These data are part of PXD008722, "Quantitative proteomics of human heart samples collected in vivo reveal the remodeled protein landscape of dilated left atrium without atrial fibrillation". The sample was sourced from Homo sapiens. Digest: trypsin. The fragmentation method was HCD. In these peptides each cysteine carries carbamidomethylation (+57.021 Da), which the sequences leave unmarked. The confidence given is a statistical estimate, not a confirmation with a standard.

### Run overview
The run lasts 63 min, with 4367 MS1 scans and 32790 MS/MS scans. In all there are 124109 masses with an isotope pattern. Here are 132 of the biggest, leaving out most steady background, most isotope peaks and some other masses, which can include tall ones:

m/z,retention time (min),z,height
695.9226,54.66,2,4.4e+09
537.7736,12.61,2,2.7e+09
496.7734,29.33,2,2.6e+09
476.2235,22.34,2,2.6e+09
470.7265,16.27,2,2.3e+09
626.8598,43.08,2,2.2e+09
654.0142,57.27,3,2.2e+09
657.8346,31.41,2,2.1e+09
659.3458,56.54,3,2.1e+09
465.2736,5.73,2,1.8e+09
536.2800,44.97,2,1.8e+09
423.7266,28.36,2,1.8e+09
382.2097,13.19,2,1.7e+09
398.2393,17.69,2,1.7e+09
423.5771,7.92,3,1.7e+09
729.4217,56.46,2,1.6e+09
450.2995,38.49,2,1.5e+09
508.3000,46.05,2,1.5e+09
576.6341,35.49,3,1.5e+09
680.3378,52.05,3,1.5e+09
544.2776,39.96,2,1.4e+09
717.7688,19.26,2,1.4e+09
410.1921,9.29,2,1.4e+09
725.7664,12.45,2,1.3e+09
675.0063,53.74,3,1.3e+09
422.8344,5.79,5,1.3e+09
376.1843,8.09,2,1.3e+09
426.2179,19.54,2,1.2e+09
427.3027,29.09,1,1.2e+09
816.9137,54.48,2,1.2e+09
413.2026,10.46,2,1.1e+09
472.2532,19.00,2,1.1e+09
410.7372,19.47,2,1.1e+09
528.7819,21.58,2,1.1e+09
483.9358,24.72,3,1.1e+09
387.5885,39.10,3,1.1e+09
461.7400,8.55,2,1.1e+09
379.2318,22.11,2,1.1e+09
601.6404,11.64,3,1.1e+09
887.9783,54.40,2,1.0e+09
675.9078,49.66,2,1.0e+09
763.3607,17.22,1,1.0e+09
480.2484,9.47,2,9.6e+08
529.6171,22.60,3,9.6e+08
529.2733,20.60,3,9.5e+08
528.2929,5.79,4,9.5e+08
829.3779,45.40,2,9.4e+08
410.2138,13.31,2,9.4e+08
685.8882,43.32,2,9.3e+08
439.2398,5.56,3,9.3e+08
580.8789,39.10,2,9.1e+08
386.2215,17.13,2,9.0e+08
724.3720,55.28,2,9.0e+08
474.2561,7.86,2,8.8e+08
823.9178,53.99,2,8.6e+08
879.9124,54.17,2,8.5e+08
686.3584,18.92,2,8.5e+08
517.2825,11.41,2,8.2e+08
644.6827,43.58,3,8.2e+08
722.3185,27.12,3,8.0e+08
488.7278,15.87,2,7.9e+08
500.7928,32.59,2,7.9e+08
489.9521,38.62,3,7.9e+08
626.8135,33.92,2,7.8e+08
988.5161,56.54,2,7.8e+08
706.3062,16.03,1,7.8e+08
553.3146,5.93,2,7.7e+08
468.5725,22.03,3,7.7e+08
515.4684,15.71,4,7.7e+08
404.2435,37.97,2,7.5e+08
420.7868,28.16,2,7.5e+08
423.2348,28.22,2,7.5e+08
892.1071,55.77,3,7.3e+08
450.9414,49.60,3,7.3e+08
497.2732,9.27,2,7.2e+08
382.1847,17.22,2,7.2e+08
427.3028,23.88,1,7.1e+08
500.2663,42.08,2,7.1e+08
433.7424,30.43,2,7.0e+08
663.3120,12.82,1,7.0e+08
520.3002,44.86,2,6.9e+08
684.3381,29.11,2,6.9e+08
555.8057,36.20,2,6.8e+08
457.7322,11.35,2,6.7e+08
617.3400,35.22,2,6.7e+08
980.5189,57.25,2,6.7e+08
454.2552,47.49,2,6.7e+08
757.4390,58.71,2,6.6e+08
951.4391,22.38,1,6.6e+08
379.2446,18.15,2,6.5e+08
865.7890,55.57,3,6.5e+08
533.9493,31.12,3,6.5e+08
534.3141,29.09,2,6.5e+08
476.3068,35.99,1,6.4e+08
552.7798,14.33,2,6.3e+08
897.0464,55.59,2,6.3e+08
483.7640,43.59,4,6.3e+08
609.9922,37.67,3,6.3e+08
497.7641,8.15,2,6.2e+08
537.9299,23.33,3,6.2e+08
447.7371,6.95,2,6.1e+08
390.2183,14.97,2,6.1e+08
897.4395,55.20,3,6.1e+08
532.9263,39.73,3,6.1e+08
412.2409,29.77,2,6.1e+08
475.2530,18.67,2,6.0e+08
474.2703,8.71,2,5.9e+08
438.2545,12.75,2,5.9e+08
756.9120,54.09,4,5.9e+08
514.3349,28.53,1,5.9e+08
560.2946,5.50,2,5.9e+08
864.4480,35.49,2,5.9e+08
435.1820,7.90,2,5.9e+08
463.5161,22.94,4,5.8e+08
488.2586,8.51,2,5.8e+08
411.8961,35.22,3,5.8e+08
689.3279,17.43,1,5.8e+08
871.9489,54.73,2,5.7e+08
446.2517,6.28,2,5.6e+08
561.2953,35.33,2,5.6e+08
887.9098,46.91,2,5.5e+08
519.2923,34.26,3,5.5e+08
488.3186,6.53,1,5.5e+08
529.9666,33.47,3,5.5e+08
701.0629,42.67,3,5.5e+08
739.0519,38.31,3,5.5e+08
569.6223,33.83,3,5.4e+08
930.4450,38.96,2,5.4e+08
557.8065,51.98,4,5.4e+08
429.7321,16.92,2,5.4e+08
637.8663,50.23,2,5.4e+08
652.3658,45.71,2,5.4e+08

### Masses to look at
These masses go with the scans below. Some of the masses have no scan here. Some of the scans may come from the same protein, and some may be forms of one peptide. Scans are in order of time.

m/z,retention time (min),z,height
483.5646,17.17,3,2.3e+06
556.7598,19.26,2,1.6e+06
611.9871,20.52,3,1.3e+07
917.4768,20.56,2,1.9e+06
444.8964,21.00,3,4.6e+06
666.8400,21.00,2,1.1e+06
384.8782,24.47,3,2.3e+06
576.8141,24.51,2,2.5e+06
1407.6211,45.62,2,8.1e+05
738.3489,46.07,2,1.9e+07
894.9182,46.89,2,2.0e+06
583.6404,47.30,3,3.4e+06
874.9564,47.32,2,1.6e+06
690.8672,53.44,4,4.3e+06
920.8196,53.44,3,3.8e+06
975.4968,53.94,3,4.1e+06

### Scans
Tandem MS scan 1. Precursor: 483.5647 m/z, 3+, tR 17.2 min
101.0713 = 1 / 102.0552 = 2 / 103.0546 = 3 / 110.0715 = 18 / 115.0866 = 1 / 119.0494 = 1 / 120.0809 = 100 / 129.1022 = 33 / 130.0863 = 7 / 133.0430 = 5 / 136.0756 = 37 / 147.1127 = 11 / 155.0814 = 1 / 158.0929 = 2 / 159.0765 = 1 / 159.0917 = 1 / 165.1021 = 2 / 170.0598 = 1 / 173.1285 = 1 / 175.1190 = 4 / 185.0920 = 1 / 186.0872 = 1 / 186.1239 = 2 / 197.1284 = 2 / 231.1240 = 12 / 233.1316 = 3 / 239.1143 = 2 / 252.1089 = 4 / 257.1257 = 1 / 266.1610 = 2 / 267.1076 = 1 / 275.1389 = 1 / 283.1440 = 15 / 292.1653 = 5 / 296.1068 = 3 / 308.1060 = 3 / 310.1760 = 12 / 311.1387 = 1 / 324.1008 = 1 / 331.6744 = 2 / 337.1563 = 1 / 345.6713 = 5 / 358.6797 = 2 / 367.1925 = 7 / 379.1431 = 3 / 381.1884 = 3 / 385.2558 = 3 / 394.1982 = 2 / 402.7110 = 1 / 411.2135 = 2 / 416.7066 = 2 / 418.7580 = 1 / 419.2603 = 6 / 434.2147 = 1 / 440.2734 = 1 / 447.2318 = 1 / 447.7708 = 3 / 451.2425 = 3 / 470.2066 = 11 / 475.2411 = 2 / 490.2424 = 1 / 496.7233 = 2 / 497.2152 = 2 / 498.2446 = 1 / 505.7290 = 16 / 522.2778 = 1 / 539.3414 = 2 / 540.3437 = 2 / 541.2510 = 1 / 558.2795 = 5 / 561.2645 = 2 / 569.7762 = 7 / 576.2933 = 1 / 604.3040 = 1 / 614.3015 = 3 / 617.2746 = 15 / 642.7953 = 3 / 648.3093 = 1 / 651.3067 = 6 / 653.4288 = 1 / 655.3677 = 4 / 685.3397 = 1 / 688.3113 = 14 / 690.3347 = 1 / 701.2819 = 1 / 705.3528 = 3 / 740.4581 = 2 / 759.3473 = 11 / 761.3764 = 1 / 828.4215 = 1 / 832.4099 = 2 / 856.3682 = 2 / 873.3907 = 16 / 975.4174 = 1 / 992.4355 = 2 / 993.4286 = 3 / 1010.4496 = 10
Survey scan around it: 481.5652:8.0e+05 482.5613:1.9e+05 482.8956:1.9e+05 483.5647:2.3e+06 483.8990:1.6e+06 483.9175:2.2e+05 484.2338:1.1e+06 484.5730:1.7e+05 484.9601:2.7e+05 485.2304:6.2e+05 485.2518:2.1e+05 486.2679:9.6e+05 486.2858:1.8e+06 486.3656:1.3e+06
Suggested sequence: FYKHNAAFCYK
Match probability: 99%
Source protein: Sorbitol dehydrogenase (SORD, Q00796)
Fragment ions:
  110.0715 immonium H
  120.0809 immonium F
  129.1022 y1-H2O
  130.0863 y1-NH3
  133.0430 immonium C(cam)
  136.0756 immonium Y
  147.1127 y1
  158.0929 NA-CO internal
  186.0872 NA internal
  252.1089 HN internal
  257.1257 NAA internal
  266.1610 KH internal
  283.1440 a2
  292.1653 y2-H2O
  296.1068 CY-CO internal
  308.1060 FC internal
  310.1760 y2
  311.1387 b2
  324.1008 CY internal
  337.1563 b5-NH3++
  345.6713 b5++
  379.1431 AFC internal
  381.1884 b6++
  416.7066 b7++
  451.2425 KHNA internal
  470.2066 y3
  490.2424 b8++
  497.2152 y8-NH3++
  505.7290 y8++
  558.2795 b4-H2O
  561.2645 y9-NH3++
  569.7762 y9++
  576.2933 b4
  617.2746 y4
  651.3067 y10++
  688.3113 y5
  690.3347 b5
  759.3473 y6
  761.3764 b6
  832.4099 b7
  856.3682 y7-NH3
  873.3907 y7
  993.4286 y8-NH3
  1010.4496 y8

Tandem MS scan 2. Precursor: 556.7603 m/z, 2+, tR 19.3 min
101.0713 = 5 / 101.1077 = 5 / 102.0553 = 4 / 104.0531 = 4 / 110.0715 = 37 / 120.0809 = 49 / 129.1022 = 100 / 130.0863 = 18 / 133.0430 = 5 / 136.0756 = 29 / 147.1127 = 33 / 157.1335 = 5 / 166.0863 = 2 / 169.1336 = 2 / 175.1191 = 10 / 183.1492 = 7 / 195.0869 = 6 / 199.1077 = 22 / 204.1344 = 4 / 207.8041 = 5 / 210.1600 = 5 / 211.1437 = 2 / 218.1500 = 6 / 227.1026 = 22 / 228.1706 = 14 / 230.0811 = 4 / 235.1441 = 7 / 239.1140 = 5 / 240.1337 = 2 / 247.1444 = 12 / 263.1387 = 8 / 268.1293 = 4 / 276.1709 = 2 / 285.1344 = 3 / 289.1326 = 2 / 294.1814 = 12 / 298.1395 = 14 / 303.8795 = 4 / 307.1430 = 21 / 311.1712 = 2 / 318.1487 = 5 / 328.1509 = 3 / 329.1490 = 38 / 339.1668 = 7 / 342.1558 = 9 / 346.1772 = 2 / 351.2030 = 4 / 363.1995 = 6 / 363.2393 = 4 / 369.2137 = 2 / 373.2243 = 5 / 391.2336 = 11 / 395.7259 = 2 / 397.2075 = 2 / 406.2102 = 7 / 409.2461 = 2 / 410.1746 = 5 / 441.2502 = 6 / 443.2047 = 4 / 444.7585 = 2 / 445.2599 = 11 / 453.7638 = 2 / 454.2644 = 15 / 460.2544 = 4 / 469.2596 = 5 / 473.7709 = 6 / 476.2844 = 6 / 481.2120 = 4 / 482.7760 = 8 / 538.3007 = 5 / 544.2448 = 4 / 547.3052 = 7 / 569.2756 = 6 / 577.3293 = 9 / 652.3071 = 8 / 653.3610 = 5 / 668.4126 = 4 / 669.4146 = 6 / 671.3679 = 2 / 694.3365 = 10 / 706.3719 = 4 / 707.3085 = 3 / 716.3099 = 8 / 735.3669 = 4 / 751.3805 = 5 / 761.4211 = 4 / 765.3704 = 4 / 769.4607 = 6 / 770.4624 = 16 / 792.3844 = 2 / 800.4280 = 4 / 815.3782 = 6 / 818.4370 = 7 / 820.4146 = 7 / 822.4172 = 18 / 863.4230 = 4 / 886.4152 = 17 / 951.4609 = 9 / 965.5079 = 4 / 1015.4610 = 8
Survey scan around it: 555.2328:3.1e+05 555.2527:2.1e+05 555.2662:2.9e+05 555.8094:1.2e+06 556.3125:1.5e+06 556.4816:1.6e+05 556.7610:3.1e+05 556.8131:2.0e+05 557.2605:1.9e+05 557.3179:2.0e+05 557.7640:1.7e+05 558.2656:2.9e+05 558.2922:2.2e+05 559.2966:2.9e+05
Suggested sequence: PEAVM[Oxidation]YVCK
Match probability: 99%
Source protein: 2-oxoglutarate dehydrogenase complex component E1 (OGDH, Q02218)
Fragment ions:
  101.1077 immonium K
  102.0553 immonium E
  104.0531 immonium M
  129.1022 y1-H2O
  130.0863 y1-NH3
  133.0430 immonium C(cam)
  136.0756 immonium Y
  147.1127 y1
  199.1077 a2
  227.1026 b2
  289.1326 y2-H2O
  298.1395 b3
  307.1430 y2
  318.1487 AVM[Oxidation] internal
  369.2137 a4
  397.2075 b4
  406.2102 y3
  410.1746 VM[Oxidation]Y internal
  481.2120 AVM[Oxidation]Y internal
  544.2448 b5
  569.2756 y4
  652.3071 y5-CH4SO
  707.3085 b6
  716.3099 y5
  751.3805 y6-CH4SO
  815.3782 y6
  822.4172 y7-CH4SO
  886.4152 y7
  951.4609 y8-CH4SO
  1015.4610 y8

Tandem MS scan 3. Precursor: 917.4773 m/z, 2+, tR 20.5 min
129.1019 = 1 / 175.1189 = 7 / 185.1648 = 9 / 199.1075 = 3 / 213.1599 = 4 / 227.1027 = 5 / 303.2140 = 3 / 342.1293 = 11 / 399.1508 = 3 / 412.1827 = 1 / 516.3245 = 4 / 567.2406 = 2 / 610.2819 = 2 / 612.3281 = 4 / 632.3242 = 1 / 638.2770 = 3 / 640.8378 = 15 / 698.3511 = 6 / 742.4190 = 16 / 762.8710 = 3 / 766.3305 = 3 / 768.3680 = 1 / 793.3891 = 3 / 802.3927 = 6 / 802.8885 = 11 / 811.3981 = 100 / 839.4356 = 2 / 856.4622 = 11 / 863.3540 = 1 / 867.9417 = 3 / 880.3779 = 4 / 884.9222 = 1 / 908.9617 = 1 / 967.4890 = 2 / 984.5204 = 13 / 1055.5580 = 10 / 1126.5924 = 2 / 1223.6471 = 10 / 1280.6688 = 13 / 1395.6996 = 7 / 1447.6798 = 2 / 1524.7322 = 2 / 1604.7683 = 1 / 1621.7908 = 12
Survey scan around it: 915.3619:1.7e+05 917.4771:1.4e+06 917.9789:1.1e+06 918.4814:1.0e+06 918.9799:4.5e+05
Suggested sequence: VIPEDGPAAQNPENVKR
Match probability: 99%
Source protein: 2-oxoglutarate dehydrogenase complex component E1 (OGDH, Q02218)
Fragment ions:
  175.1189 y1
  185.1648 a2
  199.1075 PE-CO internal
  213.1599 b2
  227.1027 PE internal
  303.2140 y2
  342.1293 PED internal
  399.1508 PEDG internal
  516.3245 y4
  567.2406 PEDGPA internal
  612.3281 y11++
  632.3242 y12-NH3++
  640.8378 y12++
  698.3511 y13++
  742.4190 y6
  762.8710 y14++
  802.3927 y15-H2O++
  802.8885 y15-NH3++
  811.3981 y15++
  839.4356 y7-NH3
  856.4622 y7
  867.9417 y16++
  908.9617 parent-NH3++
  967.4890 y8-NH3
  984.5204 y8
  1055.5580 y9
  1126.5924 y10
  1223.6471 y11
  1280.6688 y12
  1395.6996 y13
  1524.7322 y14
  1604.7683 y15-NH3
  1621.7908 y15

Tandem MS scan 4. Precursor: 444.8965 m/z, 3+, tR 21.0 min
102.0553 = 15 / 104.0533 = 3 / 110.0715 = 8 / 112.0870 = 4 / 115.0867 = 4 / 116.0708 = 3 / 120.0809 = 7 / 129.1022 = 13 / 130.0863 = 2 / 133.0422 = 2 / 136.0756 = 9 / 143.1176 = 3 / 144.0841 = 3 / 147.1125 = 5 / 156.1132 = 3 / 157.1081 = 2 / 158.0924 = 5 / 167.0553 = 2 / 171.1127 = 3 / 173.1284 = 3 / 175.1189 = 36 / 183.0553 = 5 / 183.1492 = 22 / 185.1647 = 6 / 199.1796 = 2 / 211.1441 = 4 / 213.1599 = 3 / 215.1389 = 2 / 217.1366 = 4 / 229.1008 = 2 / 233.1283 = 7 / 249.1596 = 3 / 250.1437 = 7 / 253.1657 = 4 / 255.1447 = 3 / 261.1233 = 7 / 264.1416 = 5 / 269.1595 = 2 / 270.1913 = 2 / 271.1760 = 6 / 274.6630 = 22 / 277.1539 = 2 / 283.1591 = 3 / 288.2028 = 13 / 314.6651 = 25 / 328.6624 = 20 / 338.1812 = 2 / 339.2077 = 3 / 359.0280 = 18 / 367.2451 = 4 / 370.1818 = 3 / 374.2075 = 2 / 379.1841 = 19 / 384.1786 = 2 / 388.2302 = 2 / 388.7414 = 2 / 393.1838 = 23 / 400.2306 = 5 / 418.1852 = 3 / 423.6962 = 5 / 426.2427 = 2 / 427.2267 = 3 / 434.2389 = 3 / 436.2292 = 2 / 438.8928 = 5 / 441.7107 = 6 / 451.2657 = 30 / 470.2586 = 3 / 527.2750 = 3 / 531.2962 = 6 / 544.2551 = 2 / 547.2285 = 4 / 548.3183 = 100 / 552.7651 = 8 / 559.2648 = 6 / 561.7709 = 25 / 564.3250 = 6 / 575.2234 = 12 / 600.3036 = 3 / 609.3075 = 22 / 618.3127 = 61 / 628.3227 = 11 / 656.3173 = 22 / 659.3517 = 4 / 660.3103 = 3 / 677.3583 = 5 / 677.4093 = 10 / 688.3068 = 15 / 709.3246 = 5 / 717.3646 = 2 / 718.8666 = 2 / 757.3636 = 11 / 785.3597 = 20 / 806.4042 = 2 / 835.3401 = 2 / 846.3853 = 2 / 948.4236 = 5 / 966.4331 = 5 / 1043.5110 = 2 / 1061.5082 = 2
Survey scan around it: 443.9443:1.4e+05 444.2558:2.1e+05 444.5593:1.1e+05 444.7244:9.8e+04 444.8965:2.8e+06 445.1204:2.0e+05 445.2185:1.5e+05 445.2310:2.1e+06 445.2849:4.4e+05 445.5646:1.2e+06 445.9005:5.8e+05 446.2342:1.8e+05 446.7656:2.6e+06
Suggested sequence: PIRCEEPYLR
Match probability: 99%
Source protein: Fibulin-5 (FBLN5, Q9UBX5)
Fragment ions:
  102.0553 immonium E
  112.0870 immonium R-NH3
  133.0422 immonium C(cam)
  136.0756 immonium Y
  157.1081 y1-H2O
  158.0924 y1-NH3
  175.1189 y1
  183.1492 a2
  211.1441 b2
  233.1283 PY-CO internal
  249.1596 YL-CO internal
  261.1233 PY internal
  264.1416 b4++
  270.1913 y2-H2O
  271.1760 y2-NH3
  274.6630 y4++
  277.1539 YL internal
  288.2028 y2
  328.6624 b5++
  367.2451 b3
  374.2075 PYL internal
  384.1786 b6-H2O++
  393.1838 b6++
  434.2389 y3-NH3
  438.8928 parent-H2O+++
  441.7107 b7++
  451.2657 y3
  527.2750 b4
  531.2962 y4-NH3
  548.3183 y4
  552.7651 y8-H2O++
  559.2648 IRCE internal
  561.7709 y8++
  575.2234 RCEE internal
  609.3075 y9-H2O++
  618.3127 y9++
  628.3227 a5
  656.3173 b5
  659.3517 y5-H2O
  677.3583 y5
  757.3636 a6
  785.3597 b6
  806.4042 y6
  948.4236 y7-H2O
  966.4331 y7

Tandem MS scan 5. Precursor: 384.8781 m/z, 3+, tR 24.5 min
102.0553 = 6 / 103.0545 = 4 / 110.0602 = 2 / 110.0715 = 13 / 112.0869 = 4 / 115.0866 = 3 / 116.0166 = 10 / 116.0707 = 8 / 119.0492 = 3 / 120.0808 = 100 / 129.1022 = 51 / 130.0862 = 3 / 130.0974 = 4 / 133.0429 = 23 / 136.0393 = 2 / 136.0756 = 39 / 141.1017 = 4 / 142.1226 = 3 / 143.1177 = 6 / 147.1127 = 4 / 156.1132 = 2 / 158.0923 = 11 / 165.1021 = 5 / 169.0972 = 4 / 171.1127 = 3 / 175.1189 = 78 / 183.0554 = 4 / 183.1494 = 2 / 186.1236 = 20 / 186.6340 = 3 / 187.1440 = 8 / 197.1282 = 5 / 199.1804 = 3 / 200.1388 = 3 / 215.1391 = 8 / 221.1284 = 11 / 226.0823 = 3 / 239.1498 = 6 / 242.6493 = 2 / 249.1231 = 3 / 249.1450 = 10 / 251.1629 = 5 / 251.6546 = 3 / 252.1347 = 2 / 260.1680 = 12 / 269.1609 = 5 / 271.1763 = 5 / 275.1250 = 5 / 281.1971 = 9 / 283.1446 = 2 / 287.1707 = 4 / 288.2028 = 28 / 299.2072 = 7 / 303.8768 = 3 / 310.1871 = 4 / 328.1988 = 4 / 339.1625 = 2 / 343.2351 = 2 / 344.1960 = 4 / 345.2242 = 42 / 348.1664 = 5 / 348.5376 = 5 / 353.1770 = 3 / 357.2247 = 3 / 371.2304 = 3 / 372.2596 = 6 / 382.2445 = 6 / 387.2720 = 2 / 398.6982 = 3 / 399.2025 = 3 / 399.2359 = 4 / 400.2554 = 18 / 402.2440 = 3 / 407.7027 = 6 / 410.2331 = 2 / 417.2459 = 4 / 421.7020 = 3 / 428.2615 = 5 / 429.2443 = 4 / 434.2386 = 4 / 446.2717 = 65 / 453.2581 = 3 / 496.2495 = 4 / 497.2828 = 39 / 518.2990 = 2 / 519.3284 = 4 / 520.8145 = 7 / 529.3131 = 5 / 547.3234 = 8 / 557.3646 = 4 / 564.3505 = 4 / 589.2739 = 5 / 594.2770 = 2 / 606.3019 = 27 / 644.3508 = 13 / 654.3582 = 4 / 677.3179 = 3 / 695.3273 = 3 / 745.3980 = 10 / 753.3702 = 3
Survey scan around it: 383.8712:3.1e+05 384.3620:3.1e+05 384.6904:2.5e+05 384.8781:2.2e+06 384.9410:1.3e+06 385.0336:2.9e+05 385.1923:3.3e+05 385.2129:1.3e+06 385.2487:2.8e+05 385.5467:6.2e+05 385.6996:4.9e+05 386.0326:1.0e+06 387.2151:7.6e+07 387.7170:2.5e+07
Suggested sequence: GKITFCTGIR
Match probability: 99%
Source protein: 26S proteasome non-ATPase regulatory subunit 4 (PSMD4, P55036)
Fragment ions:
  112.0869 immonium R-NH3
  120.0808 immonium F
  133.0429 immonium C(cam)
  141.1017 b3-H2O++
  143.1177 GI-CO internal
  158.0923 y1-NH3
  169.0972 b2-NH3
  171.1127 GI internal
  175.1189 y1
  186.1236 b2
  187.1440 IT-CO internal
  197.1282 IT-H2O internal
  215.1391 IT internal
  221.1284 TF-CO internal
  249.1231 TF internal
  271.1763 y2-NH3
  281.1971 b3-H2O
  288.2028 y2
  299.2072 b3
  328.1988 y3-NH3
  343.2351 KIT internal
  345.2242 y3
  372.2596 a4
  382.2445 b4-H2O
  400.2554 b4
  428.2615 y4-H2O
  429.2443 y4-NH3
  446.2717 y4
  519.3284 a5
  529.3131 b5-H2O
  547.3234 b5
  589.2739 y5-NH3
  606.3019 y5
  753.3702 y6

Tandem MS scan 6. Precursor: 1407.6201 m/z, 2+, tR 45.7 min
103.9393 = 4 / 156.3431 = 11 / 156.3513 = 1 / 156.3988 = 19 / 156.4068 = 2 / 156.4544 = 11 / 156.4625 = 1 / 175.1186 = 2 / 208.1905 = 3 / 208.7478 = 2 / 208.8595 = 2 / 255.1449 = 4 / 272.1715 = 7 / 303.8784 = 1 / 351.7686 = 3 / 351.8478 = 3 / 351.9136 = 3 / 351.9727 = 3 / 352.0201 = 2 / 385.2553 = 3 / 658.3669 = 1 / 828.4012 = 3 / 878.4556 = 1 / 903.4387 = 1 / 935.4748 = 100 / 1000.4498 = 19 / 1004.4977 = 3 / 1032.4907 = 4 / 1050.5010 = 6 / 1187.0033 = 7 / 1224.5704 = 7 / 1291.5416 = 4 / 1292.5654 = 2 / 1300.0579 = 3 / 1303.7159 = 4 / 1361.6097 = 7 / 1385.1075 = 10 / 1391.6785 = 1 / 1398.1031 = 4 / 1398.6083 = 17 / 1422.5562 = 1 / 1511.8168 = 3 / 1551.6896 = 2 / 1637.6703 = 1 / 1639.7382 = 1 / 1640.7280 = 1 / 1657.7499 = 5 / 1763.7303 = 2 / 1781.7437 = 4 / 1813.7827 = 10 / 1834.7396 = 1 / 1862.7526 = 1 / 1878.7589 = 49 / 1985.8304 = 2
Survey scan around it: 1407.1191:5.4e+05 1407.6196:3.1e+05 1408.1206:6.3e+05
Suggested sequence: TIPEACRGDMMCVNQN[Deamidated]GGYLCIPR selected as M+1
Match probability: 90%
Source protein: Fibulin-5 (FBLN5, Q9UBX5)
Fragment ions:
  175.1186 y1
  255.1449 y2-NH3
  272.1715 y2
  385.2553 y3
  658.3669 y5
  828.4012 b7
  878.4556 y7
  935.4748 y8
  1000.4498 b9
  1050.5010 y9
  1187.0033 y20++
  1291.5416 y22-NH3++
  1300.0579 y22++
  1391.6785 y12
  1398.1031 parent-H2O++
  1398.6083 parent-NH3++
  1422.5562 b12
  1551.6896 y13
  1763.7303 b15
  1813.7827 y15
  1878.7589 b16
  1985.8304 y17

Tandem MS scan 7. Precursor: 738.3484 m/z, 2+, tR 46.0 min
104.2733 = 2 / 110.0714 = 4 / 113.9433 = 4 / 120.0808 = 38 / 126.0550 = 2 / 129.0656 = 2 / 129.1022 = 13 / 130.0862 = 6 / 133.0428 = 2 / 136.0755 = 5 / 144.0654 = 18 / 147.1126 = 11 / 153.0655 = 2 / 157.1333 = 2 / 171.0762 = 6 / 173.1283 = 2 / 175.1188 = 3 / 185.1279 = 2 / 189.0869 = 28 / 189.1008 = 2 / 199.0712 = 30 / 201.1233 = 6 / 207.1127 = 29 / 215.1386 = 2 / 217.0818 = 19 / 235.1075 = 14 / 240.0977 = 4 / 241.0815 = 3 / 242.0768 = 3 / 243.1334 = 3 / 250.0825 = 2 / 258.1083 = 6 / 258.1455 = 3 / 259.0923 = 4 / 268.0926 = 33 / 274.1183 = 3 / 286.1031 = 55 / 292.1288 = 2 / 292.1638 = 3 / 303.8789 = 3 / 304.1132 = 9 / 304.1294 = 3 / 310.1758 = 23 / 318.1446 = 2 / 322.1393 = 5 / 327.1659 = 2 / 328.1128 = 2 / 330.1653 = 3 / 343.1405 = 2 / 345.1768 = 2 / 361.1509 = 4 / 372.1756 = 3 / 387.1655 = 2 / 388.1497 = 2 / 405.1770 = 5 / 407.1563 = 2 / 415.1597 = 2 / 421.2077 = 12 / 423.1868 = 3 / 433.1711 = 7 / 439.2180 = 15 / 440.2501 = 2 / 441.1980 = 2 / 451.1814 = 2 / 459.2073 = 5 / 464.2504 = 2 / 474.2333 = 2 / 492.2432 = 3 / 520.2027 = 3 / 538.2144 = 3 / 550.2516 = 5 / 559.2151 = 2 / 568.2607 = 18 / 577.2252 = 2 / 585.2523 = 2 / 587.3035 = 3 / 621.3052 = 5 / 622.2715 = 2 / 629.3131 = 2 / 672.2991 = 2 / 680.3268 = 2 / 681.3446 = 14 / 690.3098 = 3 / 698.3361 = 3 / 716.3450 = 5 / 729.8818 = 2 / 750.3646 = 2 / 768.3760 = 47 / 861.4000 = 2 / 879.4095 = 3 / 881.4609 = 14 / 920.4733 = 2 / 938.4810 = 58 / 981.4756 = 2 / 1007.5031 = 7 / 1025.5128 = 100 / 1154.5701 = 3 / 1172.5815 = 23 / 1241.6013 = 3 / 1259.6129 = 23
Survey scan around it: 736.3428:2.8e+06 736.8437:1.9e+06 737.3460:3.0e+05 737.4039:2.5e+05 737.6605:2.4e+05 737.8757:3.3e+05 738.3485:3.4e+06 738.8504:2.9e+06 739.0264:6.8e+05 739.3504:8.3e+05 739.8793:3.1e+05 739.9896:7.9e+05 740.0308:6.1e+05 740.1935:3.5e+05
Suggested sequence: DTSFSGLSLEEYK
Match probability: 99%
Source protein: Ubiquinol-cytochrome c reductase complex assembly factor 2 (UQCC2, Q9BRT2)
Fragment ions:
  120.0808 immonium F
  129.1022 y1-H2O
  130.0862 y1-NH3
  136.0755 immonium Y
  147.1126 y1
  173.1283 LS-CO internal
  189.0869 a2
  199.0712 b2-H2O
  201.1233 LS internal
  207.1127 SF-CO internal
  215.1386 LE-CO internal
  217.0818 b2
  235.1075 SF internal
  241.0815 EE-H2O internal
  243.1334 LE internal
  258.1455 SGL internal
  259.0923 EE internal
  274.1183 FSG-H2O internal
  286.1031 b3-H2O
  292.1288 FSG internal
  292.1638 y2-H2O
  304.1132 b3
  304.1294 SFS-H2O internal
  310.1758 y2
  322.1393 SFS internal
  330.1653 SLE internal
  345.1768 SGLS internal
  372.1756 LEE internal
  421.2077 y3-H2O
  423.1868 a4
  433.1711 b4-H2O
  439.2180 y3
  451.1814 b4
  459.2073 SLEE internal
  520.2027 b5-H2O
  538.2144 b5
  550.2516 y4-H2O
  568.2607 y4
  577.2252 b6-H2O
  621.3052 y11-H2O++
  681.3446 y5
  690.3098 b7-H2O
  750.3646 y6-H2O
  768.3760 y6
  881.4609 y7
  920.4733 y8-H2O
  938.4810 y8
  1007.5031 y9-H2O
  1025.5128 y9
  1154.5701 y10-H2O
  1172.5815 y10
  1241.6013 y11-H2O
  1259.6129 y11

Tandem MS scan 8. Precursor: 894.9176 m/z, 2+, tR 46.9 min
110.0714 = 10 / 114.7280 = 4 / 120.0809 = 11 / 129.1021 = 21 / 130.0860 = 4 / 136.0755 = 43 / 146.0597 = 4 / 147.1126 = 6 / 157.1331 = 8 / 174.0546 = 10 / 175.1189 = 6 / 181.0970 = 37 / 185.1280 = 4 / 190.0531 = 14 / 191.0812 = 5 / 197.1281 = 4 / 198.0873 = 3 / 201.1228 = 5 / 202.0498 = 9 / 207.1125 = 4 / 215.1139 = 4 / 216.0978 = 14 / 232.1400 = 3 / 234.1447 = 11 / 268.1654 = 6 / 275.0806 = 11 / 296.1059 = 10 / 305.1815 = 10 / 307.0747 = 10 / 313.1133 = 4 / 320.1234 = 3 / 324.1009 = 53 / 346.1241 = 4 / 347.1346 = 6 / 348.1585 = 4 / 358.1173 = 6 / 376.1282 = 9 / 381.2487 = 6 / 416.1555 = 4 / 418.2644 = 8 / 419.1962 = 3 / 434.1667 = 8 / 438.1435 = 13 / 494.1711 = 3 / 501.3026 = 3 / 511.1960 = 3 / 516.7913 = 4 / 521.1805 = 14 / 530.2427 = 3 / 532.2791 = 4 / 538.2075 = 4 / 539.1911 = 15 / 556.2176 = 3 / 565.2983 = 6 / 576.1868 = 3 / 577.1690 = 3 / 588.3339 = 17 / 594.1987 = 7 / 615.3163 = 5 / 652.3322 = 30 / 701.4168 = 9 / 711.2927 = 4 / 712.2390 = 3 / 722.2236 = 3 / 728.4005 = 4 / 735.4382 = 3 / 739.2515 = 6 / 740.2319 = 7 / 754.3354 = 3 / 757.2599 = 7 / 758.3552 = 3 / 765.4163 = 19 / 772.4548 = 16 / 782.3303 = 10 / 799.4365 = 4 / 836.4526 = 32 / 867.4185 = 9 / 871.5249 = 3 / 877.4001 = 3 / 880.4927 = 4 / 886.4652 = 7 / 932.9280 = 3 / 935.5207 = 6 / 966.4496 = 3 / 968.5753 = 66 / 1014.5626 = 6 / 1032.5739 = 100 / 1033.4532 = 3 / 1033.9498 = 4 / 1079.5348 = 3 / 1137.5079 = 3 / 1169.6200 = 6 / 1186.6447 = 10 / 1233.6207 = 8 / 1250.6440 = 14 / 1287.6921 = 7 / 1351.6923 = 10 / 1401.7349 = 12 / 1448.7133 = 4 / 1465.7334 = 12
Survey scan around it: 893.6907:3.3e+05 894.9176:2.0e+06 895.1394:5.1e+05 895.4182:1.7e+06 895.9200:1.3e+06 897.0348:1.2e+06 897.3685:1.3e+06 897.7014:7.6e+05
Suggested sequence: YCNTW[Dioxidation]PVAISM[Oxidation]LASK
Match probability: 90%
Source protein: Sorbitol dehydrogenase (SORD, Q00796)
Fragment ions:
  129.1021 y1-H2O
  130.0860 y1-NH3
  136.0755 immonium Y
  147.1126 y1
  157.1331 AI-CO internal
  185.1280 AI internal
  197.1281 PV internal
  198.0873 NT-H2O internal
  201.1228 IS internal
  216.0978 NT internal
  234.1447 y2
  268.1654 PVA internal
  275.0806 CN internal
  296.1059 a2
  305.1815 y3
  320.1234 TW[Dioxidation] internal
  324.1009 b2
  348.1585 ISM[Oxidation] internal
  358.1173 CNT-H2O internal
  376.1282 CNT internal
  381.2487 PVAI internal
  416.1555 NTW[Dioxidation]-H2O internal
  418.2644 y4
  419.1962 AISM[Oxidation] internal
  434.1667 NTW[Dioxidation] internal
  438.1435 b3
  501.3026 y5-CH4SO
  511.1960 a4
  516.7913 y10++
  521.1805 b4-H2O
  539.1911 b4
  565.2983 y5
  588.3339 y6-CH4SO
  594.1987 CNTW[Dioxidation] internal
  615.3163 PVAISM[Oxidation] internal
  652.3322 y6
  701.4168 y7-CH4SO
  739.2515 b5-H2O
  740.2319 b5-NH3
  757.2599 b5
  765.4163 y7
  772.4548 y8-CH4SO
  836.4526 y8
  871.5249 y9-CH4SO
  935.5207 y9
  968.5753 y10-CH4SO
  1014.5626 y10-H2O
  1032.5739 y10
  1137.5079 b9
  1186.6447 y11-CH4SO
  1233.6207 y11-NH3
  1250.6440 y11
  1287.6921 y12-CH4SO
  1351.6923 y12
  1401.7349 y13-CH4SO
  1448.7133 y13-NH3
  1465.7334 y13

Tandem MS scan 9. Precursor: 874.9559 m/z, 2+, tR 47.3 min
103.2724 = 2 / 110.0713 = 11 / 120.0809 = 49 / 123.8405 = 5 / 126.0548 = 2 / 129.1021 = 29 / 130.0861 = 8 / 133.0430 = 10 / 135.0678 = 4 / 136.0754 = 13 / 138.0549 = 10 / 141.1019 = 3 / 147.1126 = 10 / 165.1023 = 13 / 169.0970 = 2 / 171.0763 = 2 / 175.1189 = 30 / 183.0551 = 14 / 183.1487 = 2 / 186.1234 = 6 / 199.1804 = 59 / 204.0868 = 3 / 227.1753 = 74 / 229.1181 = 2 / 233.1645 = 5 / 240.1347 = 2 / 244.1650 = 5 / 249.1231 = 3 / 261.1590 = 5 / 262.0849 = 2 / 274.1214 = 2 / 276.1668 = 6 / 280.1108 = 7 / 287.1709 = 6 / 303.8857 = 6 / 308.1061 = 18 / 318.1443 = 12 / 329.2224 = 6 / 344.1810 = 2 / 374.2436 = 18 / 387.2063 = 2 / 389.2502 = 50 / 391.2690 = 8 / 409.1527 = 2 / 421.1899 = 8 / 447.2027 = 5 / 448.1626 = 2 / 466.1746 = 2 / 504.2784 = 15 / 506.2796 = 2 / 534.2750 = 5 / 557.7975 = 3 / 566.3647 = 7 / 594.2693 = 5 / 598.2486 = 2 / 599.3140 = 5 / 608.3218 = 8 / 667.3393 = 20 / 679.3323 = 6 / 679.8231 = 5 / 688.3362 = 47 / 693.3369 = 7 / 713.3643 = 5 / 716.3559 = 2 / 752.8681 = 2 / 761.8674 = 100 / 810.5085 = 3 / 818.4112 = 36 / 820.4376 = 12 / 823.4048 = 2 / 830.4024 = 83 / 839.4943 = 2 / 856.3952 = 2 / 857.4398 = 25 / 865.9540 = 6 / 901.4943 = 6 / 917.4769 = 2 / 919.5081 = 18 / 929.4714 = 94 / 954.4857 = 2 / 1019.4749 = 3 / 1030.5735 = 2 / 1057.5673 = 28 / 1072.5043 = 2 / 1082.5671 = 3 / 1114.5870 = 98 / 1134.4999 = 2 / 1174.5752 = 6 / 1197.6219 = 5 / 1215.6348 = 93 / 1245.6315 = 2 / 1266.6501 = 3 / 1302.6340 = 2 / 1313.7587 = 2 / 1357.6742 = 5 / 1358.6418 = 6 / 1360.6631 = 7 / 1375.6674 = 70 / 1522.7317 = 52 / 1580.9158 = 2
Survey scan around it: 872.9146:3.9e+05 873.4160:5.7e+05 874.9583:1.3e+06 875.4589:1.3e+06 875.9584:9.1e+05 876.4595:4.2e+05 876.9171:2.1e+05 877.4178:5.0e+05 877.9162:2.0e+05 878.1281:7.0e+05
Suggested sequence: LLFCTGKVYYDLTR
Match probability: 99%
Source protein: 2-oxoglutarate dehydrogenase complex component E1 (OGDH, Q02218)
Fragment ions:
  120.0809 immonium F
  133.0430 immonium C(cam)
  136.0754 immonium Y
  175.1189 y1
  186.1234 GK internal
  199.1804 a2
  227.1753 b2
  229.1181 DL internal
  233.1645 LF-CO internal
  261.1590 LF internal
  262.0849 CT internal
  276.1668 y2
  280.1108 FC-CO internal
  287.1709 TGK internal
  308.1061 FC internal
  374.2436 b3
  389.2502 y3
  409.1527 FCT internal
  421.1899 LFC internal
  447.2027 CTGK internal
  466.1746 FCTG internal
  504.2784 y4
  506.2796 a4
  534.2750 b4
  557.7975 y9++
  599.3140 y10-H2O++
  608.3218 y10++
  667.3393 y5
  679.3323 y11-H2O++
  679.8231 y11-NH3++
  688.3362 y11++
  752.8681 y12-H2O++
  761.8674 y12++
  818.4112 y13++
  820.4376 b7
  830.4024 y6
  865.9540 parent-H2O++
  901.4943 b8-H2O
  919.5081 b8
  929.4714 y7
  1057.5673 y8
  1082.5671 b9
  1114.5870 y9
  1197.6219 y10-H2O
  1215.6348 y10
  1245.6315 b10
  1358.6418 y11-NH3
  1360.6631 b11
  1375.6674 y11
  1522.7317 y12

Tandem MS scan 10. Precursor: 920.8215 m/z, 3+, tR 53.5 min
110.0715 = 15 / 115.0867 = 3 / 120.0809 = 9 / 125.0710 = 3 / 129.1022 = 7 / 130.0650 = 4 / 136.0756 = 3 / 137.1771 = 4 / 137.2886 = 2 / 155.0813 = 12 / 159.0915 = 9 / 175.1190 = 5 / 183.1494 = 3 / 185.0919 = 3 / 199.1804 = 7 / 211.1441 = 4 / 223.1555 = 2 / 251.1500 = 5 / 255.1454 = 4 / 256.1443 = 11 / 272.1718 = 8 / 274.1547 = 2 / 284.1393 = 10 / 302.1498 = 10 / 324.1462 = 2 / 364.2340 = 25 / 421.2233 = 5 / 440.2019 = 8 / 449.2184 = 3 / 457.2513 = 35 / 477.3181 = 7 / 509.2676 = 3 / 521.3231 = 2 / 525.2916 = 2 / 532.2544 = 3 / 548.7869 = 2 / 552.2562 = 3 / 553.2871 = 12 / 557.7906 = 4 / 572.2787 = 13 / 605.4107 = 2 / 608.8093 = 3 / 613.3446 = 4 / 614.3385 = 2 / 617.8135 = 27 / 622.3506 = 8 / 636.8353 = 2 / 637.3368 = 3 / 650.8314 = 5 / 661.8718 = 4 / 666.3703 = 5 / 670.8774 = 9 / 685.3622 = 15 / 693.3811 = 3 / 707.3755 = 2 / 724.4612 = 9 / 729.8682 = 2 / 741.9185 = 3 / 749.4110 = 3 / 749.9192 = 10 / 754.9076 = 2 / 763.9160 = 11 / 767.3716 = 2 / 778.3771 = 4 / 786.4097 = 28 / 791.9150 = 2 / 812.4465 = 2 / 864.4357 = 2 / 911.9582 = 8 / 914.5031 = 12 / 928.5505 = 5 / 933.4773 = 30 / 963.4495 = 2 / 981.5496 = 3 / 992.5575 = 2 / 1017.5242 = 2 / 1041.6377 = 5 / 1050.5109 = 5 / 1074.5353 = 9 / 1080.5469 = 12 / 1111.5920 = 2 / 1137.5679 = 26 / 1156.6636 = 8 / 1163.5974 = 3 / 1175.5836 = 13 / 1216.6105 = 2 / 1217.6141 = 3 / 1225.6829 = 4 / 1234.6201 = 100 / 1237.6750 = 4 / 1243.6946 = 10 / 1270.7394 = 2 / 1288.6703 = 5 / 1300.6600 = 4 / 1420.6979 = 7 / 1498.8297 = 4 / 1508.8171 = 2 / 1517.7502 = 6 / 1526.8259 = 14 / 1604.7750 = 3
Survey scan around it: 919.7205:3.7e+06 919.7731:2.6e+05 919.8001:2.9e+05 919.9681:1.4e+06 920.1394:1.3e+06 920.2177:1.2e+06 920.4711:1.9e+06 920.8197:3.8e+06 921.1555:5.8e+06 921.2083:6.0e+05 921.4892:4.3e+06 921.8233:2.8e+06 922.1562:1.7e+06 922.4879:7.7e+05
Suggested sequence: ILHIKHWLDSPWPGFFTLDGQPR
Match probability: 99%
Source protein: 2-oxoglutarate dehydrogenase complex component E1 (OGDH, Q02218)
Fragment ions:
  110.0715 immonium H
  120.0809 immonium F
  155.0813 PG internal
  159.0915 immonium W
  175.1190 y1
  185.0919 SP internal
  199.1804 a2
  223.1555 LH-CO internal
  251.1500 LH internal
  255.1454 y2-NH3
  256.1443 PW-CO internal
  272.1718 y2
  284.1393 PW internal
  302.1498 PGF internal
  324.1462 HW internal
  364.2340 b3
  449.2184 PGFF internal
  457.2513 y4
  477.3181 b4
  521.3231 b8++
  552.2562 HWLD internal
  572.2787 y5
  605.4107 b5
  608.8093 y11-H2O++
  613.3446 b10-H2O++
  617.8135 y11++
  622.3506 b10++
  661.8718 b11-H2O++
  670.8774 b11++
  685.3622 y6
  724.4612 b6-H2O
  754.9076 b12-H2O++
  763.9160 b12++
  786.4097 y7
  812.4465 b13++
  928.5505 b7
  933.4773 y8
  1041.6377 b8
  1080.5469 y9
  1137.5679 y10
  1156.6636 b9
  1216.6105 y11-H2O
  1217.6141 y11-H2O iso1
  1225.6829 b10-H2O
  1234.6201 y11
  1243.6946 b10
  1420.6979 y12
  1498.8297 a12
  1508.8171 b12-H2O
  1517.7502 y13
  1526.8259 b12
  1604.7750 y14

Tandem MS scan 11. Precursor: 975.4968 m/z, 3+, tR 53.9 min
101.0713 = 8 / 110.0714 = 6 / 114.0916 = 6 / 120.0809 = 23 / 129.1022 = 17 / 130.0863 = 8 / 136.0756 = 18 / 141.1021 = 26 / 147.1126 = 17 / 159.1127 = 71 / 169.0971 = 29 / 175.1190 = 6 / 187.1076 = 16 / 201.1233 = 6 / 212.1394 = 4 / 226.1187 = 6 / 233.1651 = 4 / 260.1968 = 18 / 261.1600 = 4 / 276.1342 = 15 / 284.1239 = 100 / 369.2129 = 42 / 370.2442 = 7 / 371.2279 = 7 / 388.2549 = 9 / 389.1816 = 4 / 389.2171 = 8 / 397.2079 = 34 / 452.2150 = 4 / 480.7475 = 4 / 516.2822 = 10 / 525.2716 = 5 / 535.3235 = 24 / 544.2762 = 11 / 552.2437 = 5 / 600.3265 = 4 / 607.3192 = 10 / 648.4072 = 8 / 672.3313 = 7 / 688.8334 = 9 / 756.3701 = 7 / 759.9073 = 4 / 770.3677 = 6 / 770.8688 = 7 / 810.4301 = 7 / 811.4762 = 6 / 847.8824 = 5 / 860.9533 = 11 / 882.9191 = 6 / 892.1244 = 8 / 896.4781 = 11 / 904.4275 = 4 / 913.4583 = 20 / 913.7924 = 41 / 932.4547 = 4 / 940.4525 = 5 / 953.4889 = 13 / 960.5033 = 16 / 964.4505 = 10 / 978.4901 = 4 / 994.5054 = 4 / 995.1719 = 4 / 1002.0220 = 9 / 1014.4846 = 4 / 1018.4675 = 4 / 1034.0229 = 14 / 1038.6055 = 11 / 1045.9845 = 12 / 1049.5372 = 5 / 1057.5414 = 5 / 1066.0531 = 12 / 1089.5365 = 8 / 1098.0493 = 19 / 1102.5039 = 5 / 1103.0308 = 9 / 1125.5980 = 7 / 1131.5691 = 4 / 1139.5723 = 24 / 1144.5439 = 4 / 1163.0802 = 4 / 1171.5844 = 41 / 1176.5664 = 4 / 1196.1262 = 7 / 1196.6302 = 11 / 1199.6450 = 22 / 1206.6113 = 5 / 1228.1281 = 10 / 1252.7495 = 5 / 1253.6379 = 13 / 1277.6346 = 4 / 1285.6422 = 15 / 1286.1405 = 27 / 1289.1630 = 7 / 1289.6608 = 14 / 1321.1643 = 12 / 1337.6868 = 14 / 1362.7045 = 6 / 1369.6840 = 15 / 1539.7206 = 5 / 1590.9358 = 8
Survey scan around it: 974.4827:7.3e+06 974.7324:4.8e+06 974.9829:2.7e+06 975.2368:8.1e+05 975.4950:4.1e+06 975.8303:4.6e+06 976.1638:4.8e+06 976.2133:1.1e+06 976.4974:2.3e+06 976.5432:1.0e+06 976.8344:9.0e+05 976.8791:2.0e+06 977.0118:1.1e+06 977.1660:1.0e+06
Suggested sequence: SVPADIFQM[Oxidation]QATTRYPGAYYIFQIK
Match probability: 99%
Source protein: Fibulin-5 (FBLN5, Q9UBX5)
Fragment ions:
  101.0713 immonium Q
  120.0809 immonium F
  129.1022 y1-H2O
  130.0863 y1-NH3
  136.0756 immonium Y
  147.1126 y1
  159.1127 a2
  169.0971 b2-H2O
  187.1076 b2
  226.1187 PGA internal
  260.1968 y2
  284.1239 PAD internal
  370.2442 y3-H2O
  371.2279 y3-NH3
  388.2549 y3
  389.1816 YPGA internal
  389.2171 IFQ internal
  397.2079 PADI internal
  452.2150 b5-H2O
  535.3235 y4
  544.2762 PADIF internal
  552.2437 PGAYY internal
  600.3265 y10++
  648.4072 y5
  672.3313 PADIFQ internal
  759.9073 y12++
  810.4301 y13++
  811.4762 y6
  860.9533 y14++
  896.4781 y15++
  913.4583 y23+++
  913.7924 y23+++ iso1
  940.4525 b17++
  960.5033 y16++
  1002.0220 y17-CH4SO++
  1034.0229 y17++
  1066.0531 y18-CH4SO++
  1089.5365 y18-NH3++
  1098.0493 y18++
  1163.0802 y19-NH3++
  1171.5844 y19++
  1196.1262 y20-CH4SO++
  1196.6302 y20-CH4SO++ iso1
  1199.6450 y10
  1228.1281 y20++
  1253.6379 y21-CH4SO++
  1285.6422 y21++
  1286.1405 y21++ iso1
  1289.1630 y22-CH4SO++
  1289.6608 y22-CH4SO++ iso1
  1321.1643 y22++
  1337.6868 y23-CH4SO++
  1362.7045 y11
  1369.6840 y23++

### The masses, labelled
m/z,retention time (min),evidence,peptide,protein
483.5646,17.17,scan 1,FYKHNAAFCYK,SORD
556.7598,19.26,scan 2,PEAVM[Oxidation]YVCK,OGDH
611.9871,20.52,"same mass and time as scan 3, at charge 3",VIPEDGPAAQNPENVKR,OGDH
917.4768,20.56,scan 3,VIPEDGPAAQNPENVKR,OGDH
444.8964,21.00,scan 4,PIRCEEPYLR,FBLN5
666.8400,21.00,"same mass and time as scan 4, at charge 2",PIRCEEPYLR,FBLN5
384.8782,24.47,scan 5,GKITFCTGIR,PSMD4
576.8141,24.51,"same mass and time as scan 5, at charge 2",GKITFCTGIR,PSMD4
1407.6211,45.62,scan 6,TIPEACRGDMMCVNQN[Deamidated]GGYLCIPR selected as M+1,FBLN5
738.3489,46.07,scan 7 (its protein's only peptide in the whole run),DTSFSGLSLEEYK,UQCC2 (rests on one peptide)
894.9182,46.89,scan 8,YCNTW[Dioxidation]PVAISM[Oxidation]LASK,SORD
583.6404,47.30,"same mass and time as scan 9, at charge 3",LLFCTGKVYYDLTR,OGDH
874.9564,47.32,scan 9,LLFCTGKVYYDLTR,OGDH
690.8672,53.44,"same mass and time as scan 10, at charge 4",ILHIKHWLDSPWPGFFTLDGQPR,OGDH
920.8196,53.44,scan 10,ILHIKHWLDSPWPGFFTLDGQPR,OGDH
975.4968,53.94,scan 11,SVPADIFQM[Oxidation]QATTRYPGAYYIFQIK,FBLN5

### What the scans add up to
- Scans 1 and 8: 2 peptides of Sorbitol dehydrogenase (SORD, Q00796). These scans cover residues 132-142 and 300-314 of its 357 residues.
- Scans 2, 3, 9 and 10: 4 peptides of 2-oxoglutarate dehydrogenase complex component E1 (OGDH, Q02218). These scans cover residues 480-488, 578-600 and 884-914 of its 1023 residues.
- Scans 4, 6 and 11: 3 peptides of Fibulin-5 (FBLN5, Q9UBX5). These scans cover residues 48-71, 317-326 and 360-384 of its 448 residues.